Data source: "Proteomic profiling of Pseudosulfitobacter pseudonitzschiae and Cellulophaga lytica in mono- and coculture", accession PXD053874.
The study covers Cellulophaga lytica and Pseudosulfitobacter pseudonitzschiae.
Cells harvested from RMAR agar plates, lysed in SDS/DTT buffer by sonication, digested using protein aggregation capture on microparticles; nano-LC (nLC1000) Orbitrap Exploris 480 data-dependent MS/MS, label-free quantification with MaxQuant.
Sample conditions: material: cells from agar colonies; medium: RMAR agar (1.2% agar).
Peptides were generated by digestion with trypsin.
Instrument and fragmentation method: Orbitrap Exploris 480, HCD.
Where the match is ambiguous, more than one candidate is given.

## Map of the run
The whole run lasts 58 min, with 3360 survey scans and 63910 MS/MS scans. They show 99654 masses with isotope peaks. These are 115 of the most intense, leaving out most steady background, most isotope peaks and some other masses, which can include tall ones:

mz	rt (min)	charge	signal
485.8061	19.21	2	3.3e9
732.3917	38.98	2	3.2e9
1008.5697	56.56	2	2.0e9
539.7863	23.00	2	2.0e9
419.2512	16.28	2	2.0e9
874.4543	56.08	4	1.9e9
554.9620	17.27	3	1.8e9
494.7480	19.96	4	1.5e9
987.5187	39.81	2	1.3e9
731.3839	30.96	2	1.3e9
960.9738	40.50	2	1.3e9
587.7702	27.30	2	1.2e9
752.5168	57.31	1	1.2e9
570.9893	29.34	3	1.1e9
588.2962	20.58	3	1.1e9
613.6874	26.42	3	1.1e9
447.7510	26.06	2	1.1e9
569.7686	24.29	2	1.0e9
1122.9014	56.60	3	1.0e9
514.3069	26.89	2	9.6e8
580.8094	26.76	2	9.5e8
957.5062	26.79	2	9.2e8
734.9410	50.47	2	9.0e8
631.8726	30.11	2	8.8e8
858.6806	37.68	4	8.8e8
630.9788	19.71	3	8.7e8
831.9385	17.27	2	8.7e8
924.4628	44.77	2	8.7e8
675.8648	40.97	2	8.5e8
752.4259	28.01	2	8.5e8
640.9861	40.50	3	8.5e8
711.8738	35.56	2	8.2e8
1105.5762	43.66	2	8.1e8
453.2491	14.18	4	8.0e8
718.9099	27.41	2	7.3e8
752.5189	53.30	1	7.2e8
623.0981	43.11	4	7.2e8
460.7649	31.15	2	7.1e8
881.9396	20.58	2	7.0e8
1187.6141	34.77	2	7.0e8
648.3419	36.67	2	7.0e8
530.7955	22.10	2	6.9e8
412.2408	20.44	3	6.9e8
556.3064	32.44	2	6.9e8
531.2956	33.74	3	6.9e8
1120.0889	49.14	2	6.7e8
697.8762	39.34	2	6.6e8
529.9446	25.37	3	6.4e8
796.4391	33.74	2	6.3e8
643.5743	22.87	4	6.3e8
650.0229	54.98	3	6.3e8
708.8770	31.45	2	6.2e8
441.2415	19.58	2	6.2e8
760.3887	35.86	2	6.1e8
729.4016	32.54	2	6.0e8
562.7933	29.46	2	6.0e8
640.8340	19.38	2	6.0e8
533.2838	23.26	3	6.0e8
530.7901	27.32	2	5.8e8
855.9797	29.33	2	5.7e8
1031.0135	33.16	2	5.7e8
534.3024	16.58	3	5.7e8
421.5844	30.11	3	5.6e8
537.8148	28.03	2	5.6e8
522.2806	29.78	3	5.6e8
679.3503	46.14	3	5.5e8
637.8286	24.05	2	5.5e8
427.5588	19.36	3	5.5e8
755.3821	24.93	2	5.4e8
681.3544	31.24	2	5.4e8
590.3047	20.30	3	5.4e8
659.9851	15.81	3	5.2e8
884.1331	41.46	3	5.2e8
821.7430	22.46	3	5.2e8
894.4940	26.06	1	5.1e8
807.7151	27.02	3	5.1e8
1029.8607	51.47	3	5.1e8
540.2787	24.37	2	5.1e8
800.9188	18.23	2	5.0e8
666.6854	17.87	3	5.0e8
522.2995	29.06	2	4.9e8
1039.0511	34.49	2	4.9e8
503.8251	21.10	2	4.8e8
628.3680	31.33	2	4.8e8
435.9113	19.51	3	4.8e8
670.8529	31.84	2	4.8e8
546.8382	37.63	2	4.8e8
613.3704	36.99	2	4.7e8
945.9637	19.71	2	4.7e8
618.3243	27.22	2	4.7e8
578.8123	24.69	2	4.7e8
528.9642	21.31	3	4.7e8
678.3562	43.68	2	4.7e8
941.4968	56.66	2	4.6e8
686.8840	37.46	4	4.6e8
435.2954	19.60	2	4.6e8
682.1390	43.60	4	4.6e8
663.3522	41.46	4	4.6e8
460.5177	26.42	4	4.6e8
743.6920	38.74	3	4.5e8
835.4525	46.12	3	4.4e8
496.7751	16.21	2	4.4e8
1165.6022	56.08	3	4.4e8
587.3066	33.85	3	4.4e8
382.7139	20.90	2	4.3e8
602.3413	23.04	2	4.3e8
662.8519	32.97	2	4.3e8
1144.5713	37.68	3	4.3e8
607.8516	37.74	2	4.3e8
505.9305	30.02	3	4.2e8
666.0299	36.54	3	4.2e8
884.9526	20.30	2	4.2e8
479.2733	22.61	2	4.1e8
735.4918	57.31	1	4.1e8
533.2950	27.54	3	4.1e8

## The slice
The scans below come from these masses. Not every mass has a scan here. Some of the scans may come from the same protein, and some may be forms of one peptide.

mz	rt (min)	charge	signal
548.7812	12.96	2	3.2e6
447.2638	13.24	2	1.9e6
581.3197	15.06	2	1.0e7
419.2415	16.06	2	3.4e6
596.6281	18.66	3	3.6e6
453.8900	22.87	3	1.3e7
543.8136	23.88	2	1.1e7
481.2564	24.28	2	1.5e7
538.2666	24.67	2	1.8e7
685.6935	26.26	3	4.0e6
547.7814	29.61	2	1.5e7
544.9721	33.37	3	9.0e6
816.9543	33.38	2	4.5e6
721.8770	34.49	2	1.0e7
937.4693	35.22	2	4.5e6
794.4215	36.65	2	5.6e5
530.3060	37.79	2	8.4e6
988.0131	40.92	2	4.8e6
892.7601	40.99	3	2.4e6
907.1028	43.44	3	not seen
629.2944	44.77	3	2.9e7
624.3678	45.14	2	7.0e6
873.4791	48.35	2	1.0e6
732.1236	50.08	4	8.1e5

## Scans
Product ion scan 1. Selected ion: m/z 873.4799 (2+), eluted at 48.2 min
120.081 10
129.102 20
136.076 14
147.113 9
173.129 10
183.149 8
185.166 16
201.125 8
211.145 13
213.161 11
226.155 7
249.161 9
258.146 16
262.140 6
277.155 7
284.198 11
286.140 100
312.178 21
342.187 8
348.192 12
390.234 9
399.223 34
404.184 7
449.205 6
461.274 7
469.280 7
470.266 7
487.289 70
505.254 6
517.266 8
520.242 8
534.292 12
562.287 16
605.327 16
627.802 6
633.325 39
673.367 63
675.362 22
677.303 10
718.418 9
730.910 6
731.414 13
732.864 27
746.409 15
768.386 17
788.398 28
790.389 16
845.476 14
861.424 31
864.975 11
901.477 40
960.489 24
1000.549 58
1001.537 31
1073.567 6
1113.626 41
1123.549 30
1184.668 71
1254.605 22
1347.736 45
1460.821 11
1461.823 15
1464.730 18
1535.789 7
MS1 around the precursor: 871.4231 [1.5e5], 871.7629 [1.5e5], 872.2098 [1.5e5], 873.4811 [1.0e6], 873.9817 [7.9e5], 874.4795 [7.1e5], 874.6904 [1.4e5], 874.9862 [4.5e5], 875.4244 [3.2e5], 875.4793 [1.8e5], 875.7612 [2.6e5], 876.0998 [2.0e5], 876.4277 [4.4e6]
Best candidate: DGILYAIVLDWPKDK, firm
Source protein: alpha-L-fucosidase (Celly_0449, F0R9G2)
Matched peaks: b(3) at 286.140, y(10) at 1184.668, y(4) at 487.289, y(5) at 673.367, y(8) at 1000.549, y(11) at 1347.736, y(9) at 1113.626, y(7) at 901.477, b(6) at 633.325, b(4) at 399.223, y(6) at 788.398, y(1)-H2O at 129.102, b(5) at 562.287, a(3) at 258.146, a(6) at 605.327, int(IV-CO) at 185.166, b(7) at 746.409, y(12) iso1 at 1461.823, imm(Y) at 136.076, b(8) at 845.476, int(LYA) at 348.192, a(5) at 534.292, int(IV) at 213.161, int(GIL) at 284.198, y(12) at 1460.821, int(LY-CO) at 249.161, y(1) at 147.113, a(7) at 718.418, y(3) at 390.234, y(4)-H2O at 469.280, y(4)-NH3 at 470.266, int(LY) at 277.155, int(PK) at 226.155, int(ILYA) at 461.274, y(12)++ at 730.910, y(2) at 262.140

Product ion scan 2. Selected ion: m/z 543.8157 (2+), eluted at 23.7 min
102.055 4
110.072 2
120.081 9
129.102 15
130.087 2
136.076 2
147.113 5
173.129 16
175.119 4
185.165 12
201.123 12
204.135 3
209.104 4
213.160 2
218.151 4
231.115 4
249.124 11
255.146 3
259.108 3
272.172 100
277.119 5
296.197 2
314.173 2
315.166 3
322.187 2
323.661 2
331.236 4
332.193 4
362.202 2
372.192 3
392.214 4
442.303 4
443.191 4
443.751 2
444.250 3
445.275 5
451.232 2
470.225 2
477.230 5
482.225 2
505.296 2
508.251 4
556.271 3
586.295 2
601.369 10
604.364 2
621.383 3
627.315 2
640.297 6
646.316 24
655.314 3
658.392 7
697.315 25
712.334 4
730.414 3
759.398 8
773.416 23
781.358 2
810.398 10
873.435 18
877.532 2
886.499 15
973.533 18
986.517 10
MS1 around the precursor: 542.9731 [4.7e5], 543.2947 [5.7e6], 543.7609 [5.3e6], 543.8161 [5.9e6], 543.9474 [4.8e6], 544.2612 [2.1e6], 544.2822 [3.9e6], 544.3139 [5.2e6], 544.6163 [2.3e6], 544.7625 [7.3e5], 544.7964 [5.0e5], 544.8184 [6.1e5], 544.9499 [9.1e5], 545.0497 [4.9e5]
Best candidate: LSIDNNVIAK, good
Source protein: Ribonuclease 3 (rnc, F0RGQ3)
Matched peaks: y(7) at 773.416, y(9) at 973.533, a(2) at 173.129, y(8) at 886.499, y(1)-H2O at 129.102, b(2) at 201.123, y(6) at 658.392, b(6)-NH3 at 640.297, y(1) at 147.113, y(2) at 218.151, int(DNNV) at 443.191, y(3) at 331.236, y(8)++ at 443.751, y(1)-NH3 at 130.087, b(3)-H2O at 296.197
Probably co-isolated: AHLEGFGSTEGVIQGK/3 at m/z 543.95, with y(2) at 204.135, b(2) at 209.104, b(3) at 322.187, y(3) at 332.193, y(4) at 445.275, b(4) at 451.232, b(5) at 508.251, y(6) at 601.369, y(7) at 730.414

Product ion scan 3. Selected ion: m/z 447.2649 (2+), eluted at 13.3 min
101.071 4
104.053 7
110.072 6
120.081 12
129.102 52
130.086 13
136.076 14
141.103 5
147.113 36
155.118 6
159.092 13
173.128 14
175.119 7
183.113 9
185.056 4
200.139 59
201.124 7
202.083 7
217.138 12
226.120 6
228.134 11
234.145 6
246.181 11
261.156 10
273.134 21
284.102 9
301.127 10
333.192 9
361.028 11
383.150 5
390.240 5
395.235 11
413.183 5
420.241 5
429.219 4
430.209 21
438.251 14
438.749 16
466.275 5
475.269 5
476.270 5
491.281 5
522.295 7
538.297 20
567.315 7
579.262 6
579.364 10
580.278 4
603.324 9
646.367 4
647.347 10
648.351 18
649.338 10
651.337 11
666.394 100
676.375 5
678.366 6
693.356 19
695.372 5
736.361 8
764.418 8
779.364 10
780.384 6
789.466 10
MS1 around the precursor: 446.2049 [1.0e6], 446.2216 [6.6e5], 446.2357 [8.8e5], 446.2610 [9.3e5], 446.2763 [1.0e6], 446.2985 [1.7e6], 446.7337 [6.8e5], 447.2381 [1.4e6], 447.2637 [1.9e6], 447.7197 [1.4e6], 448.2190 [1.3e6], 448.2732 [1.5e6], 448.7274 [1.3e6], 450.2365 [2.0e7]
Best candidate: NISIYRK, good
Source protein: Ribonuclease 3 (rnc, F0RGQ3)
Matched peaks: y(5) at 666.394, a(2) at 200.139, y(1)-H2O at 129.102, y(1) at 147.113, parent-NH3++ at 438.749, imm(Y) at 136.076, y(1)-NH3 at 130.086, b(2) at 228.134, y(4) at 579.364, y(6)++ at 390.240, y(3) at 466.275

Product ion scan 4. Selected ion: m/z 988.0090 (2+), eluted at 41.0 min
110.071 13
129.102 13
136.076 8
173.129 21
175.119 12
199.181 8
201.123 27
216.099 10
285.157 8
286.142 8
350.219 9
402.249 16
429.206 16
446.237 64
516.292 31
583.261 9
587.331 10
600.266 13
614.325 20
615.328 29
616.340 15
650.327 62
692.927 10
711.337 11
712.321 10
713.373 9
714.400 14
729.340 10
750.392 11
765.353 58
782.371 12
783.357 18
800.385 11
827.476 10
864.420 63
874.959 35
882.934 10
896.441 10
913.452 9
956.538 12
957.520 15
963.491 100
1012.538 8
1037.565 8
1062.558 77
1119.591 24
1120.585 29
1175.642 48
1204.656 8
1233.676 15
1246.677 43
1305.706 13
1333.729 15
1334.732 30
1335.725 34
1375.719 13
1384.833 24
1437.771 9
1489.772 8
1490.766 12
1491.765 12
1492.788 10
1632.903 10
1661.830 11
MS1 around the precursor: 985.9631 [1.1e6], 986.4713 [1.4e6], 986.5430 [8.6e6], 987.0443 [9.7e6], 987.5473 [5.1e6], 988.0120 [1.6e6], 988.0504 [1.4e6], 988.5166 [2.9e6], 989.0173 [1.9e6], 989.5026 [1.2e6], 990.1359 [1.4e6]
Best candidate: GLNAQWTNGGLIYAPPFR, fair
Source protein: Amino acid ABC transporter substrate-binding protein (JQX14_20020, A0A9Q2RWQ7, Pseudosulfitobacter pseudonitzschiae), if the peptide is right
Matched peaks: y(4) at 516.292, y(12) at 1305.706, y(13) at 1491.765, y(1) at 175.119, y(6) at 750.392, y(5) at 587.331, y(11) at 1204.656, b(3) at 285.157, imm(Y) at 136.076

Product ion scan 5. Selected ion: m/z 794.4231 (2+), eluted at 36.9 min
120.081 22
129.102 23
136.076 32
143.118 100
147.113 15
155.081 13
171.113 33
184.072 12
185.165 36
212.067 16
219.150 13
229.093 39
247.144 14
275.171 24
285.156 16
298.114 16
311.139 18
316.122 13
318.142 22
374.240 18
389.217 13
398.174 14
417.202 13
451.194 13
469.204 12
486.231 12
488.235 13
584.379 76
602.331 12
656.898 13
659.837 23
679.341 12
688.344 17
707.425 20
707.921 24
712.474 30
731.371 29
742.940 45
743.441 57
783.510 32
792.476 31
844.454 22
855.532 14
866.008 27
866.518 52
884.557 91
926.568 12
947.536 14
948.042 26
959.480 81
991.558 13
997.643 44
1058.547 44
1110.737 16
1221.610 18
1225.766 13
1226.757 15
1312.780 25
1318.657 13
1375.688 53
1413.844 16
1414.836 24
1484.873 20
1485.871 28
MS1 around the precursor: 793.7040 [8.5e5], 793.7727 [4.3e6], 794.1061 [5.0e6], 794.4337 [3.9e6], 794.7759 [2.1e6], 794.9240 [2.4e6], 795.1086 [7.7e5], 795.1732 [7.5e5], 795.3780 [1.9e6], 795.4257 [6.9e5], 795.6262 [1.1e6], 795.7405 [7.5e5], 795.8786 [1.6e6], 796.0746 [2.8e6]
Best candidate: VIGPYVDIEQLEGR, firm
Source protein: Ribonuclease 3 (rnc, F0RGQ3)
Matched peaks: y(8) at 959.480, y(12) at 1375.688, y(9) at 1058.547, a(2) at 185.165, imm(Y) at 136.076, y(6) at 731.371, y(11)++ at 659.837, y(7) at 844.454, y(10) at 1221.610, y(12)++ at 688.344, y(11) at 1318.657, y(5) at 602.331, y(12)-H2O++ at 679.341

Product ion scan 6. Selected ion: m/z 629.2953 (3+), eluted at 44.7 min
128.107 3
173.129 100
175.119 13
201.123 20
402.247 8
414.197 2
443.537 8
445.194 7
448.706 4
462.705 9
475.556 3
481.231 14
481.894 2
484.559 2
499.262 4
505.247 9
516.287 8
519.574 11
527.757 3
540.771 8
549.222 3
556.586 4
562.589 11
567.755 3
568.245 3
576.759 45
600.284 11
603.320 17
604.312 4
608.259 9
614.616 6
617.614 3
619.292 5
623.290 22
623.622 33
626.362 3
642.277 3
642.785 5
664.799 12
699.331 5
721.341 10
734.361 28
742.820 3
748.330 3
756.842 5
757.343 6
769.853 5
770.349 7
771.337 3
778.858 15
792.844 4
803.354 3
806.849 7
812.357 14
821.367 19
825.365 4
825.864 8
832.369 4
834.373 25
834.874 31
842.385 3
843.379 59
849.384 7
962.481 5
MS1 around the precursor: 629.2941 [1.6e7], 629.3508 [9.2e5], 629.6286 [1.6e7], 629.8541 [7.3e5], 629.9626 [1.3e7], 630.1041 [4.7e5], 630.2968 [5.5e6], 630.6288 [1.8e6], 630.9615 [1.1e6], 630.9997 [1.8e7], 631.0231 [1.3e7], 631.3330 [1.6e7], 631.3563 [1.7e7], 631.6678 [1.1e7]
Best candidate: no reliable match

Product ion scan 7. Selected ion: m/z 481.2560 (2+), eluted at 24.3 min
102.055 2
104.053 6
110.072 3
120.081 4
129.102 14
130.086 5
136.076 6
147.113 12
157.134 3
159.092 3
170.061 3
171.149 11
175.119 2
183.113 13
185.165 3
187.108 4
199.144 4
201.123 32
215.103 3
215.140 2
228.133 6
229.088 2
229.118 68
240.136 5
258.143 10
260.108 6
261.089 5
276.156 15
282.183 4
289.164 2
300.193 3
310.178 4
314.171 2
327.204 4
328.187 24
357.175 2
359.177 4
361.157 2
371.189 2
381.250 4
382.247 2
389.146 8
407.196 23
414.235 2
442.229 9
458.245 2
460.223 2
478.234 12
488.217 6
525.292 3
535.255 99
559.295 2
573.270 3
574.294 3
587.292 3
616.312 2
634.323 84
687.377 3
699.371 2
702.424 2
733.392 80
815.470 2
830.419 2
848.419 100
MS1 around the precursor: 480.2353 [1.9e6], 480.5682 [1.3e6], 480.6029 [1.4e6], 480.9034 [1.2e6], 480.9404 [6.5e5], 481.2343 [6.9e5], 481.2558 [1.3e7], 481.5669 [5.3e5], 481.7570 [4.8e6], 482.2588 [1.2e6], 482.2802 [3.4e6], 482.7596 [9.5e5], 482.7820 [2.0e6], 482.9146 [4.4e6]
Best candidate: IDVVGAMEK, firm
Source protein: alpha-L-fucosidase (Celly_0449, F0R9G2)
Matched peaks: y(8) at 848.419, y(5) at 535.255, y(6) at 634.323, y(7) at 733.392, b(2) at 229.118, a(2) at 201.123, b(3) at 328.187, y(3) at 407.196, y(2) at 276.156, y(1)-H2O at 129.102, y(1) at 147.113, y(4) at 478.234, int(VV-CO) at 171.149, y(2)-H2O at 258.143, int(GAME) at 389.146, imm(M) at 104.053, int(GAM) at 260.108, int(VGA) at 228.133, int(ME) at 261.089, y(1)-NH3 at 130.086, int(VV) at 199.144, int(VGAM) at 359.177, b(3)-H2O at 310.178, int(VVGA) at 327.204, int(DV-CO) at 187.108, a(3) at 300.193, int(DV) at 215.103, y(6)-H2O at 616.312, y(4)-H2O at 460.223, imm(E) at 102.055, int(DVV) at 314.171

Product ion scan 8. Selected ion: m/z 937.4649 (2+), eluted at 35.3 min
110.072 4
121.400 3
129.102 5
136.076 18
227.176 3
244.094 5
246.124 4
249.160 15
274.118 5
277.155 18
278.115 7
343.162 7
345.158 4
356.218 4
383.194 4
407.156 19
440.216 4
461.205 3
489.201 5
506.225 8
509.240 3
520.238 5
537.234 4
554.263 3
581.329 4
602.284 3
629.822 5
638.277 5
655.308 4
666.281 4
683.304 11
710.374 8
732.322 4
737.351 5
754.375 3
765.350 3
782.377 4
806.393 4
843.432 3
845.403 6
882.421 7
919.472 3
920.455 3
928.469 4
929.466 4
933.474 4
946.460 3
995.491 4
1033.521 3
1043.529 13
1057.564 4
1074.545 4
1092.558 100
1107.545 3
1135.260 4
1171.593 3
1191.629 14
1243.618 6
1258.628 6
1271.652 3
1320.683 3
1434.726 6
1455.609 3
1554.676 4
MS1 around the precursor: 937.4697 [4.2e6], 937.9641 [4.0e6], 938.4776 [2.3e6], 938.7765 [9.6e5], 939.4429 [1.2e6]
Best candidate: YLYNEVPLGDEGYLTK, firm
Source protein: Ribonuclease 3 (rnc, F0RGQ3)
Matched peaks: y(10) at 1092.558, int(YNE) at 407.156, imm(Y) at 136.076, b(2) at 277.155, a(2) at 249.160, y(11) at 1191.629, b(5) at 683.304, int(YNEV) at 506.225, y(6) at 710.374, y(8) at 882.421, int(YN) at 278.115, int(NEV) at 343.162, y(13) at 1434.726, int(NE) at 244.094, y(1)-H2O at 129.102, int(LYNE) at 520.238, y(5) at 581.329, b(6) at 782.377, b(5)-NH3 at 666.281, b(3) at 440.216, y(10)-H2O at 1074.545, int(PLGD) at 383.194, b(4)-NH3 at 537.234, a(5) at 655.308, parent-H2O++ at 928.469, a(6) at 754.375, b(4) at 554.263, y(12) at 1320.683, b(6)-NH3 at 765.350

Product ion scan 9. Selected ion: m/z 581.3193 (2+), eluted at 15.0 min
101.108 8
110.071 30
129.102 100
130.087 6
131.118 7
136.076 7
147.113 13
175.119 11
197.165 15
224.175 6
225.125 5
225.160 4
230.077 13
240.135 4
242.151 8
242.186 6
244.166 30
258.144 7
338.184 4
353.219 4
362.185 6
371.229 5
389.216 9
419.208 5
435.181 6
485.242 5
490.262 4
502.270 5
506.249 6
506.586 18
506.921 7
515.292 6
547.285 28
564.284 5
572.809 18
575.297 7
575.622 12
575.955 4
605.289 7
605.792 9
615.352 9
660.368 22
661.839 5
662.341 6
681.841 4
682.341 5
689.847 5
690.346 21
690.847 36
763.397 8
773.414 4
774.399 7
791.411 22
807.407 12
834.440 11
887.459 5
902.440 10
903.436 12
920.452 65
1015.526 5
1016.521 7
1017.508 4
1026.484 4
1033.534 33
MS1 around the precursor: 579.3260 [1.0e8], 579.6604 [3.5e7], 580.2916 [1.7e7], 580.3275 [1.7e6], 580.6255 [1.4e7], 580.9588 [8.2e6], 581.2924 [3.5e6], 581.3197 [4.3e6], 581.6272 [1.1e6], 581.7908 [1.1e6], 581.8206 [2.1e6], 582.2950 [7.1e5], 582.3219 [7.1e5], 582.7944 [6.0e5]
Best candidate: KIEMLGTNQK, firm
Source protein: alpha-L-fucosidase (Celly_0449, F0R9G2)
Matched peaks: y(1)-H2O at 129.102, y(8) at 920.452, y(9) at 1033.534, y(5) at 547.285, y(7) at 791.411, y(6) at 660.368, parent-NH3++ at 572.809, y(1) at 147.113, y(8)-H2O at 902.440, y(3) at 389.216, b(5) at 615.352, a(1) at 101.108, y(2)-NH3 at 258.144, b(2) at 242.186, b(2)-H2O at 224.175, y(1)-NH3 at 130.087, b(3) at 371.229, b(4) at 502.270, b(8) at 887.459, b(9) at 1015.526, b(4)-NH3 at 485.242, y(4) at 490.262, b(2)-NH3 at 225.160, b(3)-H2O at 353.219

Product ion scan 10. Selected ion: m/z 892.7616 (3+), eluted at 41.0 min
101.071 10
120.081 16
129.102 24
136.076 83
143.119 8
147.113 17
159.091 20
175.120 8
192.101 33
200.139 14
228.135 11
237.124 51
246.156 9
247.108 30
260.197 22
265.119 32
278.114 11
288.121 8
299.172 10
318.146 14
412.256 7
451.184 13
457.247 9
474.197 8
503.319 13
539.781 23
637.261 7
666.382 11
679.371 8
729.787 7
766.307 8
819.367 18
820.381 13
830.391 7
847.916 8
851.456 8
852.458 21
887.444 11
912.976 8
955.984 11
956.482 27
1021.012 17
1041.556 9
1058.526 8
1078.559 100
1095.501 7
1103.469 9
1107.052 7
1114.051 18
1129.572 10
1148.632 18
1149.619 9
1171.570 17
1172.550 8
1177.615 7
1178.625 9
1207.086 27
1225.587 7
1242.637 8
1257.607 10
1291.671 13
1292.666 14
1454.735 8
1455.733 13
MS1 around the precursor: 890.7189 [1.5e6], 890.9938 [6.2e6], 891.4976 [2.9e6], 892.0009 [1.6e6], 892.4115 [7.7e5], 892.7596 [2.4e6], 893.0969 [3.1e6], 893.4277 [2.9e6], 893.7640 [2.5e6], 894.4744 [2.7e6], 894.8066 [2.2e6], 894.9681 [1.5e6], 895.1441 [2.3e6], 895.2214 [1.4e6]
Best candidate: YTADWESLQQYNVPEWYKDLK, firm
Source protein: alpha-L-fucosidase (Celly_0449, F0R9G2)
Matched peaks: y(8) at 1078.559, imm(Y) at 136.076, a(2) at 237.124, b(2) at 265.119, b(2)-H2O at 247.108, y(1)-H2O at 129.102, y(8)++ at 539.781, y(2) at 260.197, y(6) at 852.458, imm(W) at 159.091, int(PEWYKD) at 819.367, y(1) at 147.113, y(10) iso1 at 1292.666, b(3)-H2O at 318.146, y(4) at 503.319, y(11) iso1 at 1455.733, b(4) at 451.184, y(10) at 1291.671, y(15)++ at 955.984, int(YN) at 278.114, y(5) at 666.382, imm(Q) at 101.071, y(9) iso1 at 1178.625, int(TAD) at 288.121, b(6) at 766.307, y(11) at 1454.735, int(TADW) at 474.197, y(9) at 1177.615, b(5) at 637.261

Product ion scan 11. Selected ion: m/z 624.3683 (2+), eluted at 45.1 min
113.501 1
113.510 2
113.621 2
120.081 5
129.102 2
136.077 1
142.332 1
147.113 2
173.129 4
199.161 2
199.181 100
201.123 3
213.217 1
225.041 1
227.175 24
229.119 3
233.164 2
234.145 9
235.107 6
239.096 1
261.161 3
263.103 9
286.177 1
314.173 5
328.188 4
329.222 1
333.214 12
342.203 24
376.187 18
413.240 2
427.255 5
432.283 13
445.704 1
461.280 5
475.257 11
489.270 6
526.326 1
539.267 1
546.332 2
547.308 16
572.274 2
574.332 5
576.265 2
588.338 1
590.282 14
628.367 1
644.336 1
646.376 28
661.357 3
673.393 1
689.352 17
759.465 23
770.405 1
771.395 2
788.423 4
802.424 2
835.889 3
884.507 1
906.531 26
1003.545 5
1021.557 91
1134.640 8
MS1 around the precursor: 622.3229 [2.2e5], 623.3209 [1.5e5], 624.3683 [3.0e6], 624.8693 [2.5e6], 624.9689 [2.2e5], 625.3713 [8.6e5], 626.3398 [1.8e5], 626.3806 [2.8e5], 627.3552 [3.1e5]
Best candidate: LIDFLVDVVSK, firm
Source protein: alpha-L-fucosidase (Celly_0449, F0R9G2)
Matched peaks: a(2) at 199.181, y(9) at 1021.557, y(6) at 646.376, y(8) at 906.531, b(3) at 342.203, b(2) at 227.175, y(7) at 759.465, int(IDF) at 376.187, y(5) at 547.308, y(4) at 432.283, y(3) at 333.214, int(DFLV) at 475.257, y(2) at 234.145, int(DF) at 263.103, y(10) at 1134.640, b(4) at 489.270, int(DF-CO) at 235.107, imm(F) at 120.081, y(9)-H2O at 1003.545, int(VDV) at 314.173, int(LVDV) at 427.255, int(LVD) at 328.188, int(ID) at 229.119, int(FL) at 261.161, int(ID-CO) at 201.123, y(1)-H2O at 129.102, int(VDVV) at 413.240, y(1) at 147.113, int(FL-CO) at 233.164, y(6)-H2O at 628.367, int(VVS) at 286.177

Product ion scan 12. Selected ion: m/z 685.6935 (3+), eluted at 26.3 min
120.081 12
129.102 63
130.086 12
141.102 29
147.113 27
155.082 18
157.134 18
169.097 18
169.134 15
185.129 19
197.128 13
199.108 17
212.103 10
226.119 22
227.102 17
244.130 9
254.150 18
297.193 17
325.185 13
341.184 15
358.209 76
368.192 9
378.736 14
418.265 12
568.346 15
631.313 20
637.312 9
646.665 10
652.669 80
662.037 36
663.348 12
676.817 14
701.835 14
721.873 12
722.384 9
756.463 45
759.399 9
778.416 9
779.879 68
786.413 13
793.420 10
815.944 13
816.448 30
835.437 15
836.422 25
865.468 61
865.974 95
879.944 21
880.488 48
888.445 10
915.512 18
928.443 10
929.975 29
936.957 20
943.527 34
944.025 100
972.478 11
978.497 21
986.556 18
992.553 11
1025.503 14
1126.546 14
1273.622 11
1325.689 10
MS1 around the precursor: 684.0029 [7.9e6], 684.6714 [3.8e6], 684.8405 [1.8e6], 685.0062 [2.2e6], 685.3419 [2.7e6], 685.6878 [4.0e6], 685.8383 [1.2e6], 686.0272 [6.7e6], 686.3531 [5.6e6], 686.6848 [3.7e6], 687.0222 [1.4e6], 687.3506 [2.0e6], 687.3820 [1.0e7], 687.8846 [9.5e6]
Best candidate: VPEGTFVMADKPTNPLPNK, firm
Source protein: alpha-L-fucosidase (Celly_0449, F0R9G2)
Matched peaks: y(18)+++ at 652.669, y(3) at 358.209, y(1)-H2O at 129.102, y(8) at 880.488, y(17)++ at 929.975, y(1) at 147.113, y(18)++ at 978.497, b(6) at 631.313, a(2) at 169.134, y(3)-NH3 at 341.184, y(5) at 568.346, b(2) at 197.128, y(14)++ at 786.413, imm(F) at 120.081, y(12)++ at 663.348, y(1)-NH3 at 130.086, y(12) at 1325.689, y(2)-NH3 at 244.130
Probably co-isolated: APGVVYREPVTEPLQTGIK/3 at m/z 685.38, with b(2) at 169.097, b(3) at 226.119, b(4) at 325.185, y(4) at 418.265, y(7) at 756.463, y(9) at 986.556

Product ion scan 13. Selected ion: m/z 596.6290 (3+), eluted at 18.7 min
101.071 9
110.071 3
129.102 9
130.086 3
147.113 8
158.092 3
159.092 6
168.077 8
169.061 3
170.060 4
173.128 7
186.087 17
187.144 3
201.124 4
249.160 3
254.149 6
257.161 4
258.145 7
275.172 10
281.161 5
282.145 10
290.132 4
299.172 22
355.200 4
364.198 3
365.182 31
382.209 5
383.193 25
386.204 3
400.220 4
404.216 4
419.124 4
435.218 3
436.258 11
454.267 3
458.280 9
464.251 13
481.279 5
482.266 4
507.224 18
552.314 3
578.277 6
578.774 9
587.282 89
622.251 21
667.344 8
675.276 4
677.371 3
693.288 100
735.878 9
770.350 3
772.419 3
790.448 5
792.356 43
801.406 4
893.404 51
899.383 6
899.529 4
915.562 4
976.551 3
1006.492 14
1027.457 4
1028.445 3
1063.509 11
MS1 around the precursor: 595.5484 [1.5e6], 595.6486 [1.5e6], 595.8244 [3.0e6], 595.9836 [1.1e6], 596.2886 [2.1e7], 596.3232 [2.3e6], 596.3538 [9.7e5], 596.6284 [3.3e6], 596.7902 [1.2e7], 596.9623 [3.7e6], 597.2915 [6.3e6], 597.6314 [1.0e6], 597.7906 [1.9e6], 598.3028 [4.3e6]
Best candidate: WMYVDGHPINKYHK, tentative
Source protein: alpha-L-fucosidase (Celly_0449, F0R9G2), if the peptide is right
Matched peaks: y(12)++ at 735.878, y(1)-H2O at 129.102, y(1) at 147.113, imm(W) at 159.092, a(2) at 290.132, y(13)++ at 801.406, y(1)-NH3 at 130.086, imm(H) at 110.071

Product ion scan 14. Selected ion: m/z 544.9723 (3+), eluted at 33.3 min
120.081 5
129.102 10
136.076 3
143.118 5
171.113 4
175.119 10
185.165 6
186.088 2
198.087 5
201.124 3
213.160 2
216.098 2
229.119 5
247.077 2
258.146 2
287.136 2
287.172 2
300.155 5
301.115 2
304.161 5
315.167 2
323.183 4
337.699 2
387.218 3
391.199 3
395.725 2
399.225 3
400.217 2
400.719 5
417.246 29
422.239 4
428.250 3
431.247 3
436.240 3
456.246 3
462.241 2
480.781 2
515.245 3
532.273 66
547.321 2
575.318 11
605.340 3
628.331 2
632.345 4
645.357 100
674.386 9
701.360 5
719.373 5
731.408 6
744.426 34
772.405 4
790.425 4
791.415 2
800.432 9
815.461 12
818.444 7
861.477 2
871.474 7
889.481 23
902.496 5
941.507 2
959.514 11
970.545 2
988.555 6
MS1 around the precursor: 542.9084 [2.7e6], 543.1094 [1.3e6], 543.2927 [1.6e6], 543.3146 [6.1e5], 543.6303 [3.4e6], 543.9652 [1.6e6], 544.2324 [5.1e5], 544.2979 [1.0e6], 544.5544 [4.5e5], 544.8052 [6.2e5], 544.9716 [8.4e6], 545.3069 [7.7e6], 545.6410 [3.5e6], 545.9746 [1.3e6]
Best candidate: FKDLAVGSAVLDLER, firm
Source protein: alpha-L-fucosidase (Celly_0449, F0R9G2)
Matched peaks: y(5) at 645.357, y(4) at 532.273, y(6) at 744.426, y(3) at 417.246, b(9) at 889.481, y(7) at 815.461, b(5) at 575.318, y(9) at 959.514, y(1) at 175.119, b(6) at 674.386, b(8)-H2O at 800.432, b(8) at 818.444, b(9)-H2O at 871.474, b(7) at 731.408, int(VL-CO) at 185.165, b(10) at 988.555, int(DL) at 229.119, b(8)-H2O++ at 400.719, y(2) at 304.161, y(8) at 902.496, int(AV-CO) at 143.118, imm(F) at 120.081, int(GSA-H2O) at 198.087, int(DLA) at 300.155, y(5)++ at 323.183, int(AV) at 171.113, int(DL-CO) at 201.124, y(4)-NH3 at 515.245, int(KDLA) at 428.250, b(9)-H2O++ at 436.240, y(7)-H2O++ at 399.225, b(3) at 391.199, int(AVGS) at 315.167, int(GSA) at 216.098, y(5)-NH3 at 628.331, y(3)-NH3 at 400.217, a(5) at 547.321, y(9)-H2O at 941.507, b(10)-H2O at 970.545, y(2)-NH3 at 287.136, int(VL) at 213.160, int(SAV) at 258.146, b(6)++ at 337.699

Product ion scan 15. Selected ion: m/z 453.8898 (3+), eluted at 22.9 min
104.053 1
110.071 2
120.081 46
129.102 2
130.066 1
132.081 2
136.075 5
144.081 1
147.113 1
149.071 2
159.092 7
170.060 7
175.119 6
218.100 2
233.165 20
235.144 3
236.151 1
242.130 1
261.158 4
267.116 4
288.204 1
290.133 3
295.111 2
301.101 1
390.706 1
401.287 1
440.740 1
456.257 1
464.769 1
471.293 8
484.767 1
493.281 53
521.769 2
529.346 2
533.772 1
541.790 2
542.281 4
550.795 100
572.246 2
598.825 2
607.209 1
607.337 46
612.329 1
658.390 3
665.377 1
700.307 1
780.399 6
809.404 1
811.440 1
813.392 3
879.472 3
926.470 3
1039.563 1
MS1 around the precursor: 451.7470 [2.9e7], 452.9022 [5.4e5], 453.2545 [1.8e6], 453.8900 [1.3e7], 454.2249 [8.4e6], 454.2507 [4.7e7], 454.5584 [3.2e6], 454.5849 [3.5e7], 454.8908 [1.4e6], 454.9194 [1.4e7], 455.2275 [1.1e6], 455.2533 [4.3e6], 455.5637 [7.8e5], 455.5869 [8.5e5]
Best candidate: WMYVDGHPINK, good
Source protein: alpha-L-fucosidase (Celly_0449, F0R9G2)
Matched peaks: y(4) at 471.293, imm(W) at 159.092, y(7) at 780.399, imm(Y) at 136.075, y(2) at 261.158, y(8) at 879.472, a(2) at 290.133, imm(H) at 110.071, y(1)-H2O at 129.102, y(9)++ at 521.769, imm(M) at 104.053, y(4)++ at 236.151, y(1) at 147.113, y(6) at 665.377, y(7)++ at 390.706

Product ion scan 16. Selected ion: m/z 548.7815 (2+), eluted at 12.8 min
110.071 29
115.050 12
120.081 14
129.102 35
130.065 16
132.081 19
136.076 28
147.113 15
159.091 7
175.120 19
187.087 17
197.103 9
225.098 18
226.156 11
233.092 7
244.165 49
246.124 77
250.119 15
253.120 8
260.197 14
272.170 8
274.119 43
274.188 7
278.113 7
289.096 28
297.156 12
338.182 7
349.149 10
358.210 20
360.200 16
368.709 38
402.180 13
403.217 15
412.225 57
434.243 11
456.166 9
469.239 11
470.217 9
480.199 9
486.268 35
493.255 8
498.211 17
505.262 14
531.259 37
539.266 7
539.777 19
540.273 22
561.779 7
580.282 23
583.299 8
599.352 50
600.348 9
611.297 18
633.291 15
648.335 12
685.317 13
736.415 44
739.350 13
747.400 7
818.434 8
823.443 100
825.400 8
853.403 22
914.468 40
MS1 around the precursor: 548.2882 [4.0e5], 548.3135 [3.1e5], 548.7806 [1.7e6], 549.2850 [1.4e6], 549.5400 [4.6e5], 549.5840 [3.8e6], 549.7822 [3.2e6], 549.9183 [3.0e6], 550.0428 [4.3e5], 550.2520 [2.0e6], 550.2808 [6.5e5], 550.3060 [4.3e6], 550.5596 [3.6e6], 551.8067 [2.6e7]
Best candidate: SWSHIQNPK, firm
Source protein: alpha-L-fucosidase (Celly_0449, F0R9G2)
Matched peaks: y(7) at 823.443, a(2) at 246.124, y(7)++ at 412.225, y(5) at 599.352, y(2) at 244.165, y(6) at 736.415, b(2) at 274.119, y(6)++ at 368.709, y(1)-H2O at 129.102, y(4) at 486.268, imm(H) at 110.071, parent-NH3++ at 540.273, b(7) at 853.403, y(3) at 358.210, parent-H2O++ at 539.777, int(SH) at 225.098, b(5) at 611.297, b(4) at 498.211, y(6)-NH3++ at 360.200, y(7)-H2O++ at 403.217, y(1) at 147.113, y(8)++ at 505.262, b(6) at 739.350, y(4)-NH3 at 469.239, y(2)-H2O at 226.156, a(4) at 470.217, b(4)-H2O at 480.199, int(SH-CO) at 197.103, a(5) at 583.299, int(HIQN) at 493.255, a(7) at 825.400, imm(W) at 159.091, int(SHI) at 338.182

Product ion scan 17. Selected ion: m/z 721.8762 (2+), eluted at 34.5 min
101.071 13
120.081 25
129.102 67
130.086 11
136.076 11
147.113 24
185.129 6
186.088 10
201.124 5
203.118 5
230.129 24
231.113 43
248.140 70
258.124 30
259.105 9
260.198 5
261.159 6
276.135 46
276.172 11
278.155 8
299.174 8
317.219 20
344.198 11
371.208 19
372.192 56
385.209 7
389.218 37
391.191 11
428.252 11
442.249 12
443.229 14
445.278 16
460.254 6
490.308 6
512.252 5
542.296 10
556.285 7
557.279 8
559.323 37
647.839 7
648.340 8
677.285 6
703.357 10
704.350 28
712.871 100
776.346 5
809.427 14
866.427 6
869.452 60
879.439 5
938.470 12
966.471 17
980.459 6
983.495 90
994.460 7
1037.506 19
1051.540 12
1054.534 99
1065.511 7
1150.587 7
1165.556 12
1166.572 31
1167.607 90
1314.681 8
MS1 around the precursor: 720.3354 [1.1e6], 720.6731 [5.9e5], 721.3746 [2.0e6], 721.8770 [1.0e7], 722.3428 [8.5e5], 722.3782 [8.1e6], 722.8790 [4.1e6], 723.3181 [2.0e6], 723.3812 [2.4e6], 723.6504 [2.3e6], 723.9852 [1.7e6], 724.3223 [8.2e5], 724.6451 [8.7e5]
Best candidate: QFLANFYNQGLK, firm
Source protein: alpha-L-fucosidase (Celly_0449, F0R9G2)
Matched peaks: parent-H2O++ at 712.871, y(9) at 1054.534, y(10) at 1167.607, y(8) at 983.495, a(2) at 248.140, y(1)-H2O at 129.102, y(7) at 869.452, b(3)-NH3 at 372.192, b(2) at 276.135, b(3) at 389.218, y(5) at 559.323, b(2)-H2O at 258.124, imm(F) at 120.081, y(1) at 147.113, y(3) at 317.219, y(9)-NH3 at 1037.506, b(3)-H2O at 371.208, y(8)-NH3 at 966.471, y(4) at 445.278, b(4)-NH3 at 443.229, a(1) at 101.071, b(4)-H2O at 442.249, b(10)-H2O at 1165.556, imm(Y) at 136.076, y(4)-NH3 at 428.252, y(1)-NH3 at 130.086, b(6)-H2O at 703.357, int(AN) at 186.088, y(5)-NH3 at 542.296, b(2)-NH3 at 259.105, y(11) at 1314.681, b(5)-NH3 at 557.279, int(LAN) at 299.174, y(10)-NH3 at 1150.587, b(5)-H2O at 556.285, b(8)-H2O at 980.459, b(7)-H2O at 866.427, b(4) at 460.254, int(LA) at 185.129, int(FL) at 261.159, y(2) at 260.198

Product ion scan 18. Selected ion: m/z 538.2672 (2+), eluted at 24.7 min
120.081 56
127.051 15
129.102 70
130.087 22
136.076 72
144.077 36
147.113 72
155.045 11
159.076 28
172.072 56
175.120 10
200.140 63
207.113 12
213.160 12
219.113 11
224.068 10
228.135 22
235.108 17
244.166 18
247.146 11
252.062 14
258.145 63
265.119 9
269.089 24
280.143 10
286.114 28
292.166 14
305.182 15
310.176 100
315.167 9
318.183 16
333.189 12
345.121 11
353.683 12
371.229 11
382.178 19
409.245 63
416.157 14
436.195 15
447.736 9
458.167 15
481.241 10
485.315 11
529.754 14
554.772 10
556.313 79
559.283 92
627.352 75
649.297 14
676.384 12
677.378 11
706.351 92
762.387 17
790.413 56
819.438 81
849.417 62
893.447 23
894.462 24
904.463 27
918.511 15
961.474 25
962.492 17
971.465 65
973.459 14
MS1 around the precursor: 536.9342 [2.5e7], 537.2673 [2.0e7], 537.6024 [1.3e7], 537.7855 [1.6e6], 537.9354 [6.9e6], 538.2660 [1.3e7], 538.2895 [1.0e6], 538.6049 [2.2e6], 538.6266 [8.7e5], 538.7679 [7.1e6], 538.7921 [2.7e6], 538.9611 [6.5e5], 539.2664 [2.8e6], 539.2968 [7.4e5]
Best candidate: NGNYAFVYK, firm
Source protein: alpha-L-fucosidase (Celly_0449, F0R9G2)
Matched peaks: y(2) at 310.176, y(4) at 556.313, y(5) at 627.352, y(1) at 147.113, imm(Y) at 136.076, y(1)-H2O at 129.102, y(3) at 409.245, y(6) at 790.413, imm(F) at 120.081, b(2) at 172.072, a(2) at 144.077, b(3) at 286.114, y(7) at 904.463, y(8) at 961.474, b(3)-NH3 at 269.089, y(1)-NH3 at 130.087, int(YAF) at 382.178, int(YA) at 235.108, int(AFV) at 318.183, parent-NH3++ at 529.754, y(2)-H2O at 292.166, int(YA-CO) at 207.113, int(FV) at 247.146, b(2)-NH3 at 155.045, int(AF) at 219.113, y(8)++ at 481.241

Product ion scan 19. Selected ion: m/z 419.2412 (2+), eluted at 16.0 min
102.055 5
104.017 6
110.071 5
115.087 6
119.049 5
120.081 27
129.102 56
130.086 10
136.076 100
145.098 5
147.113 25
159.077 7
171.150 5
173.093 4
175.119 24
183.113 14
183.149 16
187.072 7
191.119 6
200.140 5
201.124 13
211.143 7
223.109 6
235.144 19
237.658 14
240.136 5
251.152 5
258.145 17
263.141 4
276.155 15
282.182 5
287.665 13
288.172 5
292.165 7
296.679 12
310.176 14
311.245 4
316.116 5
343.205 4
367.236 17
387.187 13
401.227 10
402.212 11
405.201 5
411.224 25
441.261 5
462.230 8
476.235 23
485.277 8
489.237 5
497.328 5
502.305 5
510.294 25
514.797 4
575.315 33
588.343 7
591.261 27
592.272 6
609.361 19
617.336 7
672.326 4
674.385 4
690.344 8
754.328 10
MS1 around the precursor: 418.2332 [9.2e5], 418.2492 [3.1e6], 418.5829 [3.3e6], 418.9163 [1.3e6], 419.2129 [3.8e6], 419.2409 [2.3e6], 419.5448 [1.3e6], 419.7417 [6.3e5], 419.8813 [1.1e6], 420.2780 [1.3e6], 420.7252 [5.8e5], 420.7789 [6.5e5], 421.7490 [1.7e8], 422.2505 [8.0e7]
Best candidate: EVVVTYK, good
Source protein: alpha-L-fucosidase (Celly_0449, F0R9G2)
Matched peaks: imm(Y) at 136.076, y(1)-H2O at 129.102, y(1) at 147.113, y(4) at 510.294, y(3) at 411.224, y(5) at 609.361, y(2) at 310.176, a(2) at 201.124, y(1)-NH3 at 130.086, y(2)-H2O at 292.165, a(1) at 102.055

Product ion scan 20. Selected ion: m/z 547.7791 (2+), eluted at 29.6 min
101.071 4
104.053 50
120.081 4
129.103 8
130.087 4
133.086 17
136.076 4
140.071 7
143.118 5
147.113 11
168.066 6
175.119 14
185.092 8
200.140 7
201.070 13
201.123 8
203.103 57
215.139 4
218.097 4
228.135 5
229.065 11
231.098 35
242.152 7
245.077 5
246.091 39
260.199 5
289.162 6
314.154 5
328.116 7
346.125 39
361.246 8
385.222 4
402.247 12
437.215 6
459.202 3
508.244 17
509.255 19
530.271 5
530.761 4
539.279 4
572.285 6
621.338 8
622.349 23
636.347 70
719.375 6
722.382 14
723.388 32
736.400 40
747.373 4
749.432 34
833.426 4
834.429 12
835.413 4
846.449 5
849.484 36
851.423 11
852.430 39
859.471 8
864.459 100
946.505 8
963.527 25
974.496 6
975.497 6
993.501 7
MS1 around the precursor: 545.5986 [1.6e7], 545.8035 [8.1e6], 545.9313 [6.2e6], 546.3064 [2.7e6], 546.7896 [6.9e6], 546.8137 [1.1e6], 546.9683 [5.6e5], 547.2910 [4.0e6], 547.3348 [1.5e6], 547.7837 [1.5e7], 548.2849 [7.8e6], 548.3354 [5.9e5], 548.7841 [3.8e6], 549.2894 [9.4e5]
Best candidate: TEDLSFLNR, firm
Source protein: Uncharacterized protein (Celly_1382, F0RHU5)
Matched peaks: y(7) at 864.459, y(5) at 636.347, a(2) at 203.103, b(3) at 346.125, b(2) at 231.098, y(6) at 749.432, y(1) at 175.119, y(3) at 402.247, int(LS) at 201.123, y(8) at 993.501, b(3)-H2O at 328.116, int(LN-CO) at 200.140, y(8)-H2O at 975.497, y(2) at 289.162, int(LN) at 228.135, y(7)-H2O at 846.449, int(ED) at 245.077, imm(F) at 120.081, y(3)-NH3 at 385.222
Probably co-isolated: AGIETIAFDR/2 at m/z 546.79, with b(3) at 242.152, y(3) at 437.215, y(5) at 621.338, y(6) at 722.382, y(7) at 851.423

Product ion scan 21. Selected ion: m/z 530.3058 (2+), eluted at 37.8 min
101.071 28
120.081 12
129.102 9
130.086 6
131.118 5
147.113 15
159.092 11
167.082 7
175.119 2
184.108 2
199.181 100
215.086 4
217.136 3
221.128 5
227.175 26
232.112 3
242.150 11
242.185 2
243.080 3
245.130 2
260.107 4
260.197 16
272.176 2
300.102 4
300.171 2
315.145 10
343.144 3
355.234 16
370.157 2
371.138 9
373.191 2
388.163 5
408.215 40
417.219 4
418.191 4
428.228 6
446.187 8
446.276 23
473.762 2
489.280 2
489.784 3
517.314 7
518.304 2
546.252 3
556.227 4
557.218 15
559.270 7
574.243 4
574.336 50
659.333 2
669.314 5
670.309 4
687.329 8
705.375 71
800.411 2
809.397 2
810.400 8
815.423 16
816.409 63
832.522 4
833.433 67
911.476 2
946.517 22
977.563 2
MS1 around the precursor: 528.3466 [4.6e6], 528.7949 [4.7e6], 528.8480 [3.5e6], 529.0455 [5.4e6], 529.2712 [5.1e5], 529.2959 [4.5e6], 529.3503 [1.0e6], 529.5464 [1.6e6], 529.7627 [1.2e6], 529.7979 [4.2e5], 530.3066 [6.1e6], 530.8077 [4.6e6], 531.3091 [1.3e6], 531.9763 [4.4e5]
Best candidate: LLQMGAWLK, firm
Source protein: alpha-L-fucosidase (Celly_0449, F0R9G2)
Matched peaks: a(2) at 199.181, y(6) at 705.375, y(7) at 833.433, y(7)-NH3 at 816.409, y(5) at 574.336, imm(Q) at 101.071, b(2) at 227.175, y(3) at 446.276, y(8) at 946.517, y(2) at 260.197, b(3) at 355.234, y(1) at 147.113, imm(W) at 159.092, int(LQ) at 242.150, int(GAW) at 315.145, y(1)-H2O at 129.102, int(MGAW) at 446.187, y(4) at 517.314, y(1)-NH3 at 130.086, int(GAWL) at 428.228, int(QMGA) at 388.163, y(7)++ at 417.219, int(QM) at 260.107, int(QM-CO) at 232.112, y(2)-H2O at 242.185, int(WL) at 300.171, int(LQM) at 373.191, y(8)++ at 473.762, int(WL-CO) at 272.176, b(7) at 800.411

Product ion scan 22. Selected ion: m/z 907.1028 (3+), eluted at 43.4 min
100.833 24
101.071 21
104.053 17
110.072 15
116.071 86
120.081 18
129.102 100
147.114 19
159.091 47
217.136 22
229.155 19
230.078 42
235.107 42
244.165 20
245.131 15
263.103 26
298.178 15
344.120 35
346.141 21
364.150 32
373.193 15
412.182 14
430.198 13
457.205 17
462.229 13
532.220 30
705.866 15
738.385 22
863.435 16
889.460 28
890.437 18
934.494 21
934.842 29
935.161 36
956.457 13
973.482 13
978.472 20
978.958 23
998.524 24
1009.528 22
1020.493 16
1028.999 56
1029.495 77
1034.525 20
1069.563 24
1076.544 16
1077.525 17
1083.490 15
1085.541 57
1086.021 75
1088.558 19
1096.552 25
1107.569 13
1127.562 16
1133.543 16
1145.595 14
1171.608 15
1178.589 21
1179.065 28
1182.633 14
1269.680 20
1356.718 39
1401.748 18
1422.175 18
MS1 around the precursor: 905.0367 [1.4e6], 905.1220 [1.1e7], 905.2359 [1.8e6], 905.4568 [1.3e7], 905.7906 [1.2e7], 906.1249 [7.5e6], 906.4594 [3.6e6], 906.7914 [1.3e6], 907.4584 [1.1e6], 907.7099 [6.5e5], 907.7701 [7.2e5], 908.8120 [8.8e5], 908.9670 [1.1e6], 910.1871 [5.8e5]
Best candidate: DFTWLTDDSIDWKSWSHIQNPK, firm
Source protein: alpha-L-fucosidase (Celly_0449, F0R9G2)
Matched peaks: y(1)-H2O at 129.102, y(17)++ iso1 at 1029.495, y(18)++ at 1085.541, y(17)++ at 1028.999, imm(W) at 159.091, a(2) at 235.107, b(3) at 364.150, b(4)-H2O at 532.220, b(2) at 263.103, y(9) at 1096.552, y(8) at 1009.528, y(19)++ at 1178.589, imm(Q) at 101.071, b(3)-H2O at 346.141, y(16)++ at 978.472, y(2) at 244.165, y(1) at 147.114, imm(F) at 120.081, y(17)-NH3++ at 1020.493, y(18)-H2O++ at 1076.544, y(14)++ at 863.435, y(11)++ at 705.866, imm(H) at 110.072

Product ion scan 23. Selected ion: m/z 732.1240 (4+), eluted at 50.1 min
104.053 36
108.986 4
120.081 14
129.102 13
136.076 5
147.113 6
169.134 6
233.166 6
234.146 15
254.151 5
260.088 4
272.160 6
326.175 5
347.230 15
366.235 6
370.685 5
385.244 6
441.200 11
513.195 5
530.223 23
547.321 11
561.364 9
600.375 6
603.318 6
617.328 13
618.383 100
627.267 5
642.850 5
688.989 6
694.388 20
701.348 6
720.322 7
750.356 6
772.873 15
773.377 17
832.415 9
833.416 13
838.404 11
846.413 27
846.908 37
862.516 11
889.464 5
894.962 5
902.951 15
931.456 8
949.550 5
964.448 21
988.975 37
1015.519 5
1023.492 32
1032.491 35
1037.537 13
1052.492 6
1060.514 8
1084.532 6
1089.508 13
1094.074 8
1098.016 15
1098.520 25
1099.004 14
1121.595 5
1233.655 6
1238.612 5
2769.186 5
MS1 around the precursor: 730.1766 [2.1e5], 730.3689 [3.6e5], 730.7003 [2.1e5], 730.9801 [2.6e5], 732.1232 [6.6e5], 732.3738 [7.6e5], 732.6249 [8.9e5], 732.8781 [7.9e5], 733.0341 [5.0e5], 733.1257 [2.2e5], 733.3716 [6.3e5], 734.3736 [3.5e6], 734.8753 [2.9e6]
Best candidate: DKDGNPLNYERLEFLGDSMLGTIISK, firm
Source protein: Ribonuclease 3 (rnc, F0RGQ3)
Matched peaks: y(6) at 618.383, b(17)++ at 988.975, b(14)++ iso1 at 846.908, imm(M) at 104.053, b(18)++ at 1032.491, b(18)-H2O++ at 1023.492, b(14)++ at 846.413, b(19)++ iso1 at 1098.520, b(5) at 530.223, b(13)++ iso1 at 773.377, y(3) at 347.230, b(19)++ at 1098.016, b(15)++ at 902.951, b(13)++ at 772.873, y(2) at 234.146, imm(F) at 120.081, y(1)-H2O at 129.102, b(19)-NH3++ at 1089.508, y(8) at 862.516, y(5) at 561.364, b(16)++ at 931.456, y(7)++ at 366.235, y(6)-H2O at 600.375, int(LGTI) at 385.244, int(LGT) at 272.160, y(1) at 147.113, b(5)-NH3 at 513.195, y(11) at 1121.595, y(9) at 949.550, imm(Y) at 136.076, int(LGT-H2O) at 254.151, b(7)++ at 370.685, b(6) at 627.267, int(GDS) at 260.088

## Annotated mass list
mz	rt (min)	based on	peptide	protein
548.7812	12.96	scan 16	SWSHIQNPK	alpha-L-fucosidase (F0R9G2)
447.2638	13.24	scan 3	NISIYRK	rnc
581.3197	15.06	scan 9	KIEMLGTNQK	alpha-L-fucosidase (F0R9G2)
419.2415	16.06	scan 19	EVVVTYK	alpha-L-fucosidase (F0R9G2)
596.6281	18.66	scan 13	WMYVDGHPINKYHK (uncertain)	alpha-L-fucosidase (F0R9G2), if the peptide is right
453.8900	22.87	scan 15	WMYVDGHPINK	alpha-L-fucosidase (F0R9G2)
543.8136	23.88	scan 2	LSIDNNVIAK	rnc
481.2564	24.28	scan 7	IDVVGAMEK	alpha-L-fucosidase (F0R9G2)
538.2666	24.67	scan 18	NGNYAFVYK	alpha-L-fucosidase (F0R9G2)
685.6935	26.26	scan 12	VPEGTFVMADKPTNPLPNK	alpha-L-fucosidase (F0R9G2)
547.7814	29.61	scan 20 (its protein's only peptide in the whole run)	TEDLSFLNR	Uncharacterized protein (F0RHU5) (rests on one peptide)
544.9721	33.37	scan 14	FKDLAVGSAVLDLER	alpha-L-fucosidase (F0R9G2)
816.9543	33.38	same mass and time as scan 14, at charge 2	FKDLAVGSAVLDLER	alpha-L-fucosidase (F0R9G2)
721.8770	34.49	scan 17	QFLANFYNQGLK	alpha-L-fucosidase (F0R9G2)
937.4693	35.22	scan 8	YLYNEVPLGDEGYLTK	rnc
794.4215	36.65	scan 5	VIGPYVDIEQLEGR	rnc
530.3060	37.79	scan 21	LLQMGAWLK	alpha-L-fucosidase (F0R9G2)
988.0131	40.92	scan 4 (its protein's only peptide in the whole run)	GLNAQWTNGGLIYAPPFR (uncertain)	Amino acid ABC transporter substrate-binding protein (A0A9Q2RWQ7), if the peptide is right (rests on one peptide)
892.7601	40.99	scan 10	YTADWESLQQYNVPEWYKDLK	alpha-L-fucosidase (F0R9G2)
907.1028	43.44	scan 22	DFTWLTDDSIDWKSWSHIQNPK	alpha-L-fucosidase (F0R9G2)
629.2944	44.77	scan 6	not assigned	-
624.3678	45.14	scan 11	LIDFLVDVVSK	alpha-L-fucosidase (F0R9G2)
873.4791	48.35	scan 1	DGILYAIVLDWPKDK	alpha-L-fucosidase (F0R9G2)
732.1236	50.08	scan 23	DKDGNPLNYERLEFLGDSMLGTIISK	rnc

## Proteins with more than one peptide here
- Scans 1, 7, 9, 10, 11, 12, 14, 15, 16, 17, 18, 19, 21 and 22: 14 peptides of alpha-L-fucosidase (Celly_0449, F0R9G2). These scans cover residues 34-54, 77-87, 159-167, 211-229, 267-278, 282-303, 311-332, 339-349, 373-381, 427-441, 456-465 and 484-492 of its 495 residues. Scan 13 may belong here too.
- Scans 2, 3, 5, 8 and 23: 5 peptides of Ribonuclease 3 (rnc, F0RGQ3). These scans cover residues 32-38, 49-90, 156-169 and 208-217 of its 246 residues.